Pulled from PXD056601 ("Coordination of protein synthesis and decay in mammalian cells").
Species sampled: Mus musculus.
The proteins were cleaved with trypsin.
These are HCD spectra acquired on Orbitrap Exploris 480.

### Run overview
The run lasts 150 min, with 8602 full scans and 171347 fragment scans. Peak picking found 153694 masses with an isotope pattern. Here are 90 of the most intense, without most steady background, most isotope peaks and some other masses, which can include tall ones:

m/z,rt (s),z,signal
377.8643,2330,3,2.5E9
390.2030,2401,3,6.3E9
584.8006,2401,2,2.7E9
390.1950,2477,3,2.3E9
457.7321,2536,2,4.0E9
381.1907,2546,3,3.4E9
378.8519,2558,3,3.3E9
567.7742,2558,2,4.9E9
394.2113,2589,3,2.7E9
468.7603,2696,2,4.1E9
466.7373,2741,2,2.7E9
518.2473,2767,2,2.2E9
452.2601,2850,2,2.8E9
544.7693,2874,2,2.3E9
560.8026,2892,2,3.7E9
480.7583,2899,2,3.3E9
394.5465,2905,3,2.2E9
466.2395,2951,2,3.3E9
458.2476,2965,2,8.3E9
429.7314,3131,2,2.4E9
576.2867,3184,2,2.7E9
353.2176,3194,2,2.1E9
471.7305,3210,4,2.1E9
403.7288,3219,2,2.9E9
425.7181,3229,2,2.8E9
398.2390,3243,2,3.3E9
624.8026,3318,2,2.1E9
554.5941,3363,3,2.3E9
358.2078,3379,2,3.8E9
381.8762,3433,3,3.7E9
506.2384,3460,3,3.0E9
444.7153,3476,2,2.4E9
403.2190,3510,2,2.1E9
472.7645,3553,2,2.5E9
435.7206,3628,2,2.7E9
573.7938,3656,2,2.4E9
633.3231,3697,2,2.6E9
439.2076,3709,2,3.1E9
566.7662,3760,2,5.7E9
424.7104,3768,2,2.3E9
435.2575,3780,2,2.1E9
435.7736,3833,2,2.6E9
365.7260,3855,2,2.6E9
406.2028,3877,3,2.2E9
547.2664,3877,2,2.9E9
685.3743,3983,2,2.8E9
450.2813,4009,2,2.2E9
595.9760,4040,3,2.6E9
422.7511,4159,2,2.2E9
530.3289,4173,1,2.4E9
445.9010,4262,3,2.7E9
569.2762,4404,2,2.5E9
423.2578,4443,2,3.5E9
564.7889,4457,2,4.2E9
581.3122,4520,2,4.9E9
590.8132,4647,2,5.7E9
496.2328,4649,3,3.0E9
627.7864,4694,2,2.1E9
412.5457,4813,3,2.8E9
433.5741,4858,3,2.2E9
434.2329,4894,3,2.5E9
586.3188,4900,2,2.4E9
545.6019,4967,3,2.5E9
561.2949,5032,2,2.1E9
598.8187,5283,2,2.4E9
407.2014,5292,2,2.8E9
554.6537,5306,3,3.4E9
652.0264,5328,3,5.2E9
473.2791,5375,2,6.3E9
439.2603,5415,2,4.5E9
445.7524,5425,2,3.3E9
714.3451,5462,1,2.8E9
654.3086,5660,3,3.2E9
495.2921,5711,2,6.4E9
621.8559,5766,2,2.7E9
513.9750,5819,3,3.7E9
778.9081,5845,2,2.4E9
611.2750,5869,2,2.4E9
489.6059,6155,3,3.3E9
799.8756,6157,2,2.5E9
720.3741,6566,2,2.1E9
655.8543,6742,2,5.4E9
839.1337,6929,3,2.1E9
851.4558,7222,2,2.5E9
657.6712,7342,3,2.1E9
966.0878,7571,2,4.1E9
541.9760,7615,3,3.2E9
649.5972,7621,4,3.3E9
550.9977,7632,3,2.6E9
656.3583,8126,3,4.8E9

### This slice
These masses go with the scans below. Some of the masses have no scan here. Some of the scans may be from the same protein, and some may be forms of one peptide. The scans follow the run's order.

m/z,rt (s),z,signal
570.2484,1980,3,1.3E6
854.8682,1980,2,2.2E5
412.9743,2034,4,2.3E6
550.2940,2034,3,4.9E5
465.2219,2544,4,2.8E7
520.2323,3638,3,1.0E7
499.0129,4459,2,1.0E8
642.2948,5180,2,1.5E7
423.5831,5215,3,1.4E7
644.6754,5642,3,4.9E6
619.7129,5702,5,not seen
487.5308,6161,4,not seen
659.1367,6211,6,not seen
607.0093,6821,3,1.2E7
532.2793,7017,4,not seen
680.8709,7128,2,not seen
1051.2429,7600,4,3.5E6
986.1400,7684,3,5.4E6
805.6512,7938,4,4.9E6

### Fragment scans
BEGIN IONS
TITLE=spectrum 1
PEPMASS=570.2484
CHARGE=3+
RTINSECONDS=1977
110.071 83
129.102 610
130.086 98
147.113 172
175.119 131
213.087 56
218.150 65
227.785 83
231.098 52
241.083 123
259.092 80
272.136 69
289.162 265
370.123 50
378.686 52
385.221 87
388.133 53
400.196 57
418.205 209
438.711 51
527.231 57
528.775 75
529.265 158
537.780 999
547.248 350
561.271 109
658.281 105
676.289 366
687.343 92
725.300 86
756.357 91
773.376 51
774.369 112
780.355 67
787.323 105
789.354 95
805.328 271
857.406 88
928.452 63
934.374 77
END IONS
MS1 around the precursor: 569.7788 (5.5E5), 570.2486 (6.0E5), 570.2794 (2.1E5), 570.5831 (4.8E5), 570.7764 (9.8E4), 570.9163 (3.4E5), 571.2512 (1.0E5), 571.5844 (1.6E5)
Ions assigned: 175.12 is y1; 272.14 is y2-NH3; 289.16 is y2; 370.12 is internal EEE-H2O; 388.13 is internal EEE; 400.20 is y3-H2O; 418.21 is y3; 547.25 is y4; 658.28 is y5-H2O; 676.29 is y5; 725.30 is y11^2; 787.32 is y6-H2O; 789.35 is y12^2; 805.33 is y6; 934.37 is y7
Candidate: MKKEEEEEEEENR - secure, 99%
Protein: Protein FAM177A1 (Fam177a1, Q8BR63)

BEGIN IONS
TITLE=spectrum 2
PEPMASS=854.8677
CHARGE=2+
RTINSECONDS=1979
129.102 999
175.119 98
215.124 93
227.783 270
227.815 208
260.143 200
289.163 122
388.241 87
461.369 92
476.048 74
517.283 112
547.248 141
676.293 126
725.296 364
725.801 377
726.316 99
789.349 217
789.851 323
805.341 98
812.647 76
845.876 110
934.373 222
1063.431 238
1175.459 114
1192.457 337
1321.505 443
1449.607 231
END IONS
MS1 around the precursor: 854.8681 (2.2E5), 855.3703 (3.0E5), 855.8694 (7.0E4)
The same neutral mass as scan 1, in a different charge state and at about the same time. Recurring here: that scan's y1, y2, y4, y5, y6, y7, y11^2 and y12^2.
Ions assigned: 175.12 is y1; 260.14 is b2; 289.16 is y2; 388.24 is b3; 517.28 is b4; 547.25 is y4; 676.29 is y5; 725.30 is y11^2; 725.80 is y11^2 isotope; 789.35 is y12^2; 789.85 is y12^2 isotope; 805.34 is y6; 845.88 is prec-H2O^2; 934.37 is y7; 1063.43 is y8; 1192.46 is y9; 1321.51 is y10; 1449.61 is y11
Candidate: MKKEEEEEEEENR - secure, 99%
Protein: Protein FAM177A1 (Fam177a1, Q8BR63)

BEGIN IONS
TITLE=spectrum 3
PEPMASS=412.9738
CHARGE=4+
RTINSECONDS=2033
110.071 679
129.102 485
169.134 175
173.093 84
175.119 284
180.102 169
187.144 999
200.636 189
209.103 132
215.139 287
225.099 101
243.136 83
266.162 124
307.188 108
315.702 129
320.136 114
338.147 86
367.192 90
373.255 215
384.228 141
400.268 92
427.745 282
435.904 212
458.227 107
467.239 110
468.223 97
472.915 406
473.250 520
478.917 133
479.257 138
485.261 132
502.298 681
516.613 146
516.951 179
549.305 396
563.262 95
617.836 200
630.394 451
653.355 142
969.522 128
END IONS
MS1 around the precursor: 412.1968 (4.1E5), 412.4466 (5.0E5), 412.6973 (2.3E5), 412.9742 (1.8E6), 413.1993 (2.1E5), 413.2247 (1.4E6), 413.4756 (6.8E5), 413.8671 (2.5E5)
Ions assigned: 110.07 is Imm-H; 175.12 is y1; 187.14 is a2; 209.10 is internal AH; 215.14 is b2; 225.10 is internal SH; 243.14 is y4-NH3^2; 266.16 is internal HK; 307.19 is y5-NH3^2; 315.70 is y5^2; 320.14 is internal EAH-H2O; 338.15 is internal EAH; 373.26 is y3; 384.23 is y6^2; 427.75 is y7^2; 435.90 is y11^3; 468.22 is internal HKDS; 478.92 is y12^3; 485.26 is y8^2; 502.30 is y4; 516.61 is y13^3; 516.95 is y13^3 isotope; 549.31 is y9^2; 617.84 is y10^2; 630.39 is y5; 653.36 is y11^2; 969.52 is y8
Candidate: TLEAHKDSHKEVVR - secure, 99%
Protein: CLIP-associating protein 1 (Clasp1, Q80TV8)

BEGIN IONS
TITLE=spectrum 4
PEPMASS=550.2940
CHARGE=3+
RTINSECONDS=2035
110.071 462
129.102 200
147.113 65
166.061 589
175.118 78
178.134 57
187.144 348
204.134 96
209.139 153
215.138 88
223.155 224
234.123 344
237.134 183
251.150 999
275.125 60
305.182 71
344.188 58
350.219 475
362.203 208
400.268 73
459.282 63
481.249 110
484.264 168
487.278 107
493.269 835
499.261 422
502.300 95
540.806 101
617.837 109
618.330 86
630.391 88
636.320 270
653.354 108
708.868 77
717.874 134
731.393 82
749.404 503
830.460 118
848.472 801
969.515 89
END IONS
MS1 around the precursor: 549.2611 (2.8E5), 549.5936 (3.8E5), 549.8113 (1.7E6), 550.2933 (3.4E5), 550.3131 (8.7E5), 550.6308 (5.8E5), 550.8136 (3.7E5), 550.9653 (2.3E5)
The same neutral mass as scan 3, in a different charge state and at about the same time. The peaks in common include that scan's b2, y1, y4, y5, y8, y10^2 and y11^2.
Ions assigned: 110.07 is Imm-H; 175.12 is y1; 187.14 is a2; 215.14 is b2; 344.19 is b3; 502.30 is y4; 617.84 is y10^2; 630.39 is y5; 653.35 is y11^2; 708.87 is y12-H2O^2; 717.87 is y12^2; 969.52 is y8
Candidate: TLEAHKDSHKEVVR - secure, 99%
Protein: CLIP-associating protein 1 (Clasp1, Q80TV8)
Probable co-eluting peptide: IHVLHHGTGK (2+, m/z 549.81): 147.11 is y1; 204.13 is y2; 251.15 is b2; 305.18 is y3; 350.22 is b3; 362.20 is y4; 499.26 is y5; 636.32 is y6; 749.40 is y7; 848.47 is y8

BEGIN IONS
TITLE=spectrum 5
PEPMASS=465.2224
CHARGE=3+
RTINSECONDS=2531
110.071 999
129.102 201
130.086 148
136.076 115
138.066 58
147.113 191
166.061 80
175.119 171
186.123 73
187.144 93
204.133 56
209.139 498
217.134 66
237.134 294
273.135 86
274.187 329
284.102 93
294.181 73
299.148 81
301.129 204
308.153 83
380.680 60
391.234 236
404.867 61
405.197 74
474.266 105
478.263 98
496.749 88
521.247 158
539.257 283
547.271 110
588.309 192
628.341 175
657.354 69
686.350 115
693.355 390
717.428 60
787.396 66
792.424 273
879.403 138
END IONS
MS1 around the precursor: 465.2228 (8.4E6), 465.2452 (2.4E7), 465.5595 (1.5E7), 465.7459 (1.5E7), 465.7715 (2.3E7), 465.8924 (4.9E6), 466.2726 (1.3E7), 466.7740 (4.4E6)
Ions assigned: -
Candidate: no confident match

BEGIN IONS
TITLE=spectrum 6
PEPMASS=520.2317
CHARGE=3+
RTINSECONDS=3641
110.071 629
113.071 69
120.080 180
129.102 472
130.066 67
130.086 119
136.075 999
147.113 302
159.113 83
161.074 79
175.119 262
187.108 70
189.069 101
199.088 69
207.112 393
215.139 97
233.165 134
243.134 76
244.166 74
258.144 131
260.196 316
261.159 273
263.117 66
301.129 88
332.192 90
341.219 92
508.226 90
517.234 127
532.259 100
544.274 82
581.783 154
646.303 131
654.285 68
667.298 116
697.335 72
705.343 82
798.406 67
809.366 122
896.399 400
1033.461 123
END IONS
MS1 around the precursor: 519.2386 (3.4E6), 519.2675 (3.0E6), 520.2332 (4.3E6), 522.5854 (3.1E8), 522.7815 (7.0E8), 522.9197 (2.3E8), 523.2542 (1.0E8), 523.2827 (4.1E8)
Ions assigned: 110.07 is Imm-H; 136.08 is Imm-Y; 175.12 is y1; 207.11 is a2; 301.13 is internal YH; 508.23 is b4-H2O; 517.23 is y8^2; 532.26 is y4; 646.30 is y5; 654.29 is y10-NH3^2; 809.37 is y6; 896.40 is y7; 1033.46 is y8
Candidate: AYQYHSYNGWNR - secure, 99%
Protein: DnaJ homolog subfamily C member 10 (Dnajc10, Q9DC23)

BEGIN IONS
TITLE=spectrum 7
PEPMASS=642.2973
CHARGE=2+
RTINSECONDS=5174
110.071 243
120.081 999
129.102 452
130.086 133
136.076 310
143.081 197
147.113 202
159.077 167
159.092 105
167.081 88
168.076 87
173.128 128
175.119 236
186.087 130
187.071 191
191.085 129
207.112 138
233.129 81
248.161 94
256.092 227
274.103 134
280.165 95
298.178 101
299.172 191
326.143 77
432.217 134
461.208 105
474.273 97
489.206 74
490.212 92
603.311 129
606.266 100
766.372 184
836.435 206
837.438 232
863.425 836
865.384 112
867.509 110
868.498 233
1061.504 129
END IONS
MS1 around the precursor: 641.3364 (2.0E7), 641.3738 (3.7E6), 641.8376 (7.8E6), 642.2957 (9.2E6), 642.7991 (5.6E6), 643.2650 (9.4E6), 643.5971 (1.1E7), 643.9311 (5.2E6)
Ions assigned: 120.08 is Imm-F; 136.08 is Imm-Y; 159.08 is a2; 175.12 is y1; 187.07 is b2; 256.09 is b3-H2O; 274.10 is b3; 432.22 is y7^2; 603.31 is y5; 766.37 is y6; 863.43 is y7
Candidate: DASFPYEAVER - secure, 99%
Protein: A-kinase anchor protein 1, mitochondrial (Akap1, O08715)

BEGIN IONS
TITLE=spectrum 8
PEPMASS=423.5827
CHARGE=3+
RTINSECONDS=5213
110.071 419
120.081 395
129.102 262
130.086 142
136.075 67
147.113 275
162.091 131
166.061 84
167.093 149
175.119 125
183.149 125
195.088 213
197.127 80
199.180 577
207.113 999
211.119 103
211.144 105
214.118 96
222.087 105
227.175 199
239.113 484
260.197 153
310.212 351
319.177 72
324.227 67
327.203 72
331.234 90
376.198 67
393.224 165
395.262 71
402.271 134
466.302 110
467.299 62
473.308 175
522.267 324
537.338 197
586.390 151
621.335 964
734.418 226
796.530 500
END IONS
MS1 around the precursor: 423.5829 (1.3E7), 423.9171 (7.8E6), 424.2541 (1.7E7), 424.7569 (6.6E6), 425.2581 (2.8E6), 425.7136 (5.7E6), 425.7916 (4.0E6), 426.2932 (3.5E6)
Ions assigned: 129.10 is y1-H2O; 130.09 is y1-NH3; 147.11 is y1; 260.20 is y2; 796.53 is y7
Candidate: KPC[+57.0215]SPKTLPLK - uncertain, 55% / ADRGSVPIVNLK - outside chance, 25%
More than one sequence is compatible with the scan.
Protein: Protein SFI1 homolog (Sfi1, Q3UZY0), if the peptide is right

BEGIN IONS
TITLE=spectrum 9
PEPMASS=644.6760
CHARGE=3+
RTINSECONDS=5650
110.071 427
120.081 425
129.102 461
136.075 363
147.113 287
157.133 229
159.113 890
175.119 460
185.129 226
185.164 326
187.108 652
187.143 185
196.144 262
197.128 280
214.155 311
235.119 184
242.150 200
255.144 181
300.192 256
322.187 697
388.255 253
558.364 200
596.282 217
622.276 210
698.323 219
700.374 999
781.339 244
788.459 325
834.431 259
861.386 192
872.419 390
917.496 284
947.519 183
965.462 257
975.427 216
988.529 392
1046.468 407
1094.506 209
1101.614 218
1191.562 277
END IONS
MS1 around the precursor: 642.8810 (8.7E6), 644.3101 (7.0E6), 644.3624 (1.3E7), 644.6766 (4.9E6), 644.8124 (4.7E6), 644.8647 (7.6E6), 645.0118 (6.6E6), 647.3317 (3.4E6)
Ions assigned: 110.07 is Imm-H; 175.12 is y1; 185.16 is a2; 622.28 is internal PHIC[+57.0215]N; 700.37 is y6; 834.43 is b7; 872.42 is y8; 947.52 is b8
Candidate: IVPHIC[+57.0215]NLLGDPNSQVR - probable, 90%
Protein: CLIP-associating protein 1 (Clasp1, Q80TV8)
Probable co-eluting peptide: SVLAETEGILQK (2+, m/z 644.36): 147.11 is y1; 187.11 is b2; 300.19 is b3; 388.26 is y3; 558.36 is y5; 917.50 is y8; 988.53 is y9; 1101.61 is y10

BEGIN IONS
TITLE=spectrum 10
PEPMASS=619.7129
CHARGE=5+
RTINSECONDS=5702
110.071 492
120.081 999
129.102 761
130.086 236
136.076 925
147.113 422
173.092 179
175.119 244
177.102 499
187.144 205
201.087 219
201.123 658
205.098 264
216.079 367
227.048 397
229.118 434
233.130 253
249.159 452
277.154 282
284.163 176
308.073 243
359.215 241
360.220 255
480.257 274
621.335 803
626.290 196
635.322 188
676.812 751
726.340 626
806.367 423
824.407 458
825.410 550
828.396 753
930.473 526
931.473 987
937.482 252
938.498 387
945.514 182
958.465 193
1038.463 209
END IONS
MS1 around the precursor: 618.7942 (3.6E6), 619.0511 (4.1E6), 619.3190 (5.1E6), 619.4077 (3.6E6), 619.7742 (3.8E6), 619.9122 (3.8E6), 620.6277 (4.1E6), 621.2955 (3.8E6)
Ions assigned: 110.07 is Imm-H; 129.10 is y1-H2O; 130.09 is y1-NH3; 136.08 is Imm-Y; 147.11 is y1; 249.16 is a2; 277.15 is b2; 480.26 is y4-H2O; 635.32 is y5
Candidate: IYISTLPYTQNIQIC[+57.0215]HIEGSQHHVDK - uncertain, 60%
Protein: A-kinase anchor protein 1, mitochondrial (Akap1, O08715), if the peptide is right

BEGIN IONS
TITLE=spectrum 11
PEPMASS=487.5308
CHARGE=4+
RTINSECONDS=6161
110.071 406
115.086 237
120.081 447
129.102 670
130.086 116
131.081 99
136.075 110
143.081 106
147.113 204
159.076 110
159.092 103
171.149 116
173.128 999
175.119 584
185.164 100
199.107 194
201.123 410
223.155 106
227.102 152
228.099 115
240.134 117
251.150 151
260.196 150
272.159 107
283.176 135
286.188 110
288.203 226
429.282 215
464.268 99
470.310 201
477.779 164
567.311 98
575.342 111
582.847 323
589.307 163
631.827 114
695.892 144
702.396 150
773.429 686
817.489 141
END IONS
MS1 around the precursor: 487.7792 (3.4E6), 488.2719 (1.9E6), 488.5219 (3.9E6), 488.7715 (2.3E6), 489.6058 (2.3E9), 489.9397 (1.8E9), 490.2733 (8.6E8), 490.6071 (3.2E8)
Ions assigned: 110.07 is Imm-H; 120.08 is Imm-F; 129.10 is y1-H2O; 130.09 is y1-NH3; 131.08 is a2; 147.11 is y1; 159.08 is b2; 228.10 is b3-H2O; 283.18 is internal PGK; 429.28 is y4; 464.27 is y12^3; 477.78 is y8^2; 582.85 is y10^2; 695.89 is y12^2; 817.49 is y7
Candidate: GTSIVVPEPLHFQLPGKK - probable, 90%
Protein: Ufm1-specific protease 2 (Ufsp2, Q99K23)

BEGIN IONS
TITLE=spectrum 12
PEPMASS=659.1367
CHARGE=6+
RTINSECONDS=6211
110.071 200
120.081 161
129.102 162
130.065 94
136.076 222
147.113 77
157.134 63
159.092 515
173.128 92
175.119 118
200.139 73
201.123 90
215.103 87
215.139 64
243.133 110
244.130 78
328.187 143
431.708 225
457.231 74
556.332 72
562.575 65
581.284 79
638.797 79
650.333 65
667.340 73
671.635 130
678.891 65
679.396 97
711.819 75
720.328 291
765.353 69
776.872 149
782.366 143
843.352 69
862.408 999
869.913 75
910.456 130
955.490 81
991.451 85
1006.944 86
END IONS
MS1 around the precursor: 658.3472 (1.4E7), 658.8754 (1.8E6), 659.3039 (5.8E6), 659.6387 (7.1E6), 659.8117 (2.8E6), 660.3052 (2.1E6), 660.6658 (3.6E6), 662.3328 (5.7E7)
Ions assigned: 110.07 is Imm-H; 136.08 is Imm-Y; 159.09 is Imm-W; 173.13 is internal VT-CO; 175.12 is y1; 201.12 is internal VT; 215.10 is internal DV; 244.13 is b3; 328.19 is internal DVL; 562.58 is b15^3; 581.28 is y9^2; 638.80 is y10^2; 667.34 is y5; 671.64 is b18^3; 711.82 is y11-NH3^2; 720.33 is y11^2; 776.87 is y12^2; 782.37 is y6; 843.35 is b15^2; 869.91 is y13^2; 910.46 is y7; 1006.94 is b18^2
Candidate: SGVMSEKDHMVTMHDVLDAQWLYDNHKDESYLR - probable, 90%
Protein: H/ACA ribonucleoprotein complex subunit DKC1 (Dkc1, Q9ESX5)

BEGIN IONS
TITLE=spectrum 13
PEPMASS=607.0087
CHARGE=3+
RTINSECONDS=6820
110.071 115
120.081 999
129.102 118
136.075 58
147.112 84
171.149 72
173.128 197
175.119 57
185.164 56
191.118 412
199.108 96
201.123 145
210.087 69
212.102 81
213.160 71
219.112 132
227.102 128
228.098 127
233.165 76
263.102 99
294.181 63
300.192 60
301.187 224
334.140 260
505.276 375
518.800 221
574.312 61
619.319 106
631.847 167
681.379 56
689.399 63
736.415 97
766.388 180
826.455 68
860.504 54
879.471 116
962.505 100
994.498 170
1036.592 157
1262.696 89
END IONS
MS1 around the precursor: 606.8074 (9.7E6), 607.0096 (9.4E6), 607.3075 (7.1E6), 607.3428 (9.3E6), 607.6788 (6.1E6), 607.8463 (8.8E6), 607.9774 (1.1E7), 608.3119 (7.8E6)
Against scan 11, the neutral mass is about 128.09 Da lighter. Shared peaks include that scan's y1. Shifted by that mass, divided by the ion's charge: scan 11's y4 to 301.19 (y3 here), y7 to 689.40 (y6 here), y10^2 to 518.80 (y9^2 here), y12^2 to 631.85 (y11^2 here).
Ions assigned: 110.07 is Imm-H; 120.08 is Imm-F; 129.10 is y1-H2O; 147.11 is y1; 173.13 is internal SI-CO; 185.16 is internal IV-CO; 199.11 is internal PE-CO; 201.12 is internal SI; 213.16 is internal IV; 227.10 is internal PE; 228.10 is b3-H2O; 300.19 is internal SIV; 301.19 is y3; 518.80 is y9^2; 574.31 is y10-H2O^2; 631.85 is y11^2; 681.38 is y12^2; 689.40 is y6; 736.42 is internal PLHFQL; 826.46 is y7; 1036.59 is y9; 1262.70 is y11
Candidate: GTSIVVPEPLHFQLPGK - probable, 90%
Protein: Ufm1-specific protease 2 (Ufsp2, Q99K23)
Probable co-eluting peptide: AFDLFNPNFK (2+, m/z 606.81): 219.11 is b2; 294.18 is y2; 334.14 is b3; 505.28 is y4; 619.32 is y5; 766.39 is y6; 879.47 is y7; 994.50 is y8

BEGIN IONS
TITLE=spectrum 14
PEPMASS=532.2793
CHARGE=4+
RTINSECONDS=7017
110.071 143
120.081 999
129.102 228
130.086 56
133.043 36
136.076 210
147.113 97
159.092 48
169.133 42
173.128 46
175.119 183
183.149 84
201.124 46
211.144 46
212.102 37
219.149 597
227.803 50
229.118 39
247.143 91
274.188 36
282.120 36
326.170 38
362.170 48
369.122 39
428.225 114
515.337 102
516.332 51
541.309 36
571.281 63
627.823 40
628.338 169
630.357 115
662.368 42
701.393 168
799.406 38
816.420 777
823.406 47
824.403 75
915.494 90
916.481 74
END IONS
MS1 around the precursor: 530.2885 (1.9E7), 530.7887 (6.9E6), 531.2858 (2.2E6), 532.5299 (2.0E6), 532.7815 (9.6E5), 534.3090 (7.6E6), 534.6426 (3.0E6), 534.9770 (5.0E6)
Ions assigned: 110.07 is Imm-H; 129.10 is y1-H2O; 130.09 is y1-NH3; 147.11 is y1; 183.15 is a2; 211.14 is b2; 428.23 is y4; 541.31 is y5; 627.82 is b11^2; 628.34 is y6
Candidate: IPLDVNDMKIDLMSISGHK - probable, 90%
Protein: Cysteine desulfurase (Nfs1, Q9Z1J3)

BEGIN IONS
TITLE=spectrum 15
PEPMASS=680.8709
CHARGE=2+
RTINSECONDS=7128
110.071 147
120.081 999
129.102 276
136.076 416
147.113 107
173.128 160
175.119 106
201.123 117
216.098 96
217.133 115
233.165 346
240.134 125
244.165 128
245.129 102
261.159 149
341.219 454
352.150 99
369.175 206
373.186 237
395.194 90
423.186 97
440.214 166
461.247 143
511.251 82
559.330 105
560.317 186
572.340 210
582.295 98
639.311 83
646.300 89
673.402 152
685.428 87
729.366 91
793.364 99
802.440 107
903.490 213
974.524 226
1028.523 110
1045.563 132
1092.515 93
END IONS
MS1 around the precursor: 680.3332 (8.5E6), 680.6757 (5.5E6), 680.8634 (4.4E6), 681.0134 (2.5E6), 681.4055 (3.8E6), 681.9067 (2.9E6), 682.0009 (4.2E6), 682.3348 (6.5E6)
Ions assigned: 120.08 is Imm-F; 129.10 is y1-H2O; 147.11 is y1; 244.17 is y2; 341.22 is y3
Candidate: GGFDLAFQLAPPK - outside chance, 30%
Protein: Ufm1-specific protease 2 (Ufsp2, Q99K23), if the peptide is right

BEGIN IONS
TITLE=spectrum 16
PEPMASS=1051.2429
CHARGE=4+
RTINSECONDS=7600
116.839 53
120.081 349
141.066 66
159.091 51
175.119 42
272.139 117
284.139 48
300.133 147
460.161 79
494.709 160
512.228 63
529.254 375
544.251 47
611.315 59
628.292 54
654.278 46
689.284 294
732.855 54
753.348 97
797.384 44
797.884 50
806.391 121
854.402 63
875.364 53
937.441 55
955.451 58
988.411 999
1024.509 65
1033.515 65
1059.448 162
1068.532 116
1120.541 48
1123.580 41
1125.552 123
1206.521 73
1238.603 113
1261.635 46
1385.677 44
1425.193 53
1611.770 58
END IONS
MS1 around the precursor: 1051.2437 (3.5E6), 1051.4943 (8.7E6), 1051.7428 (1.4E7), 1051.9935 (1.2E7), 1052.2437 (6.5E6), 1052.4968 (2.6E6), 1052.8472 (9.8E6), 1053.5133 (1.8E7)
Ions assigned: 120.08 is Imm-F; 159.09 is Imm-W; 175.12 is y1; 272.14 is internal P[+15.9949]W-CO; 284.14 is internal PW; 300.13 is internal P[+15.9949]W; 460.16 is internal P[+15.9949]WC[+57.0215]; 494.71 is y7^2; 512.23 is y4-NH3; 529.25 is y4; 611.32 is internal PWLVD; 628.29 is internal PASDKE; 654.28 is b6; 689.28 is y5; 732.86 is b14^2; 753.35 is b7; 797.38 is b15-H2O^2; 797.88 is b15-NH3^2; 806.39 is b15^2; 854.40 is b8; 875.36 is y6; 937.44 is b9-H2O; 955.45 is b9; 988.41 is y7; 1059.45 is y8; 1068.53 is b10; 1125.55 is b11; 1206.52 is y9; 1425.19 is b26^2; 1611.77 is b15
Candidate: ESVNSHVTTLGPQNFPASDKEPWLVDFFAP[+15.9949]WC[+57.0215]PPC[+57.0215]R - uncertain, 40%
Protein: DnaJ homolog subfamily C member 10 (Dnajc10, Q9DC23), if the peptide is right

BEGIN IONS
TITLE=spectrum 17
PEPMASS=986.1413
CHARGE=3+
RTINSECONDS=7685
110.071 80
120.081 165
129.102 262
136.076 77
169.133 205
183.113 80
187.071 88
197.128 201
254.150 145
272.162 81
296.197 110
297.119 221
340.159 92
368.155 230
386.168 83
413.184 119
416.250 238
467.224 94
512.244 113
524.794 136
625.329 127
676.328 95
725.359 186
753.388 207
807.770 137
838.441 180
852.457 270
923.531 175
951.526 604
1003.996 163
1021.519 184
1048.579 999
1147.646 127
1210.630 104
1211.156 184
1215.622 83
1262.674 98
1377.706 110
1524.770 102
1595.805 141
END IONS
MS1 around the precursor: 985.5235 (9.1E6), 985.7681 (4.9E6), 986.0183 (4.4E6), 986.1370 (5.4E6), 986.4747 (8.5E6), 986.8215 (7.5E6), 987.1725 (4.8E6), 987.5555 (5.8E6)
Ions assigned: 120.08 is Imm-F; 136.08 is Imm-Y; 169.13 is internal VP-CO; 187.07 is b2; 197.13 is internal VP; 296.20 is internal VPV; 297.12 is b4-H2O; 368.16 is b5-H2O; 386.17 is b5; 467.22 is b6-H2O; 512.24 is y4; 524.79 is y9^2; 625.33 is y5; 753.39 is y6; 852.46 is y7; 951.53 is y8; 1048.58 is y9; 1147.65 is y10; 1262.67 is y11; 1377.71 is y12; 1524.77 is y13; 1595.81 is y14
Candidate: EGAGAVDEEDFIKAFDDVPVVQIYSSR - secure, 99%
Protein: CLIP-associating protein 1 (Clasp1, Q80TV8)

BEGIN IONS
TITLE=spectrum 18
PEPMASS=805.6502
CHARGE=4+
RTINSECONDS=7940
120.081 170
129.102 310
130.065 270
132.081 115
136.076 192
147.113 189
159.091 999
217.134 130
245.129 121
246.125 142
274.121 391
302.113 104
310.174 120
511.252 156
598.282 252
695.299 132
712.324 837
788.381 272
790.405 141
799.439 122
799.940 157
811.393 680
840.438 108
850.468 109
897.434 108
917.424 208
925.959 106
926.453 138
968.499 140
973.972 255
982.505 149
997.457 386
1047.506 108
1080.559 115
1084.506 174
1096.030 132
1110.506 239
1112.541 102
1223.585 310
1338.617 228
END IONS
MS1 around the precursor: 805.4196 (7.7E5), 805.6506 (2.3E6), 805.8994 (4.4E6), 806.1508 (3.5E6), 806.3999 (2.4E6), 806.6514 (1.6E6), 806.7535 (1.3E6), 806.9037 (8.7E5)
Ions assigned: 129.10 is y1-H2O; 136.08 is Imm-Y; 147.11 is y1; 159.09 is Imm-W; 310.17 is y2; 511.25 is y4; 598.28 is y5; 695.30 is y6-NH3; 712.32 is y6; 790.41 is b14^2; 811.39 is y7; 925.96 is b17^2; 926.45 is b17^2 isotope; 982.51 is b18^2; 997.46 is y8; 1084.51 is y9; 1110.51 is b10; 1223.59 is b11; 1338.62 is b12
Candidate: SADLEHDQTLLDKLVDGLATSWVNSSNYK - secure, 99%
Protein: CLIP-associating protein 1 (Clasp1, Q80TV8)

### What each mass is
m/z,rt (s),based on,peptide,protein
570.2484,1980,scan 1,MKKEEEEEEEENR,Fam177a1
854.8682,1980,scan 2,MKKEEEEEEEENR,Fam177a1
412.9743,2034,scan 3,TLEAHKDSHKEVVR,Clasp1
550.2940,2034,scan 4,TLEAHKDSHKEVVR,Clasp1
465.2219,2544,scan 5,unassigned,-
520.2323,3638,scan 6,AYQYHSYNGWNR,Dnajc10
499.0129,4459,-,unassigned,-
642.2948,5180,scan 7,DASFPYEAVER,Akap1
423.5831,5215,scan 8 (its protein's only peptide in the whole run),KPC[+57.0215]SPKTLPLK (uncertain),"Sfi1, if the peptide is right (rests on one peptide)"
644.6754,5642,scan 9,IVPHIC[+57.0215]NLLGDPNSQVR,Clasp1
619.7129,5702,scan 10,IYISTLPYTQNIQIC[+57.0215]HIEGSQHHVDK (uncertain),"Akap1, if the peptide is right"
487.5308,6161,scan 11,GTSIVVPEPLHFQLPGKK,Ufsp2
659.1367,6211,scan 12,SGVMSEKDHMVTMHDVLDAQWLYDNHKDESYLR,Dkc1
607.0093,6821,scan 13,GTSIVVPEPLHFQLPGK,Ufsp2
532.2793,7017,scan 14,IPLDVNDMKIDLMSISGHK,Nfs1
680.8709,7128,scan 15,GGFDLAFQLAPPK (only a guess),"Ufsp2, if the peptide is right"
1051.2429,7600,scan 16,ESVNSHVTTLGPQNFPASDKEPWLVDFFAP[+15.9949]WC[+57.0215]PPC[+57.0215]R (only a guess),"Dnajc10, if the peptide is right"
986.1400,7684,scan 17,EGAGAVDEEDFIKAFDDVPVVQIYSSR,Clasp1
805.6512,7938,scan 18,SADLEHDQTLLDKLVDGLATSWVNSSNYK,Clasp1

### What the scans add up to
- Scans 3, 4, 9, 17 and 18: 4 peptides of CLIP-associating protein 1 (Clasp1, Q80TV8). These scans cover residues 37-65, 168-184, 292-318 and 1389-1402 of its 1535 residues.
- Scans 11 and 13: 2 peptides of Ufm1-specific protease 2 (Ufsp2, Q99K23). These scans cover residues 182-199 of its 461 residues. Scan 15 may belong here too.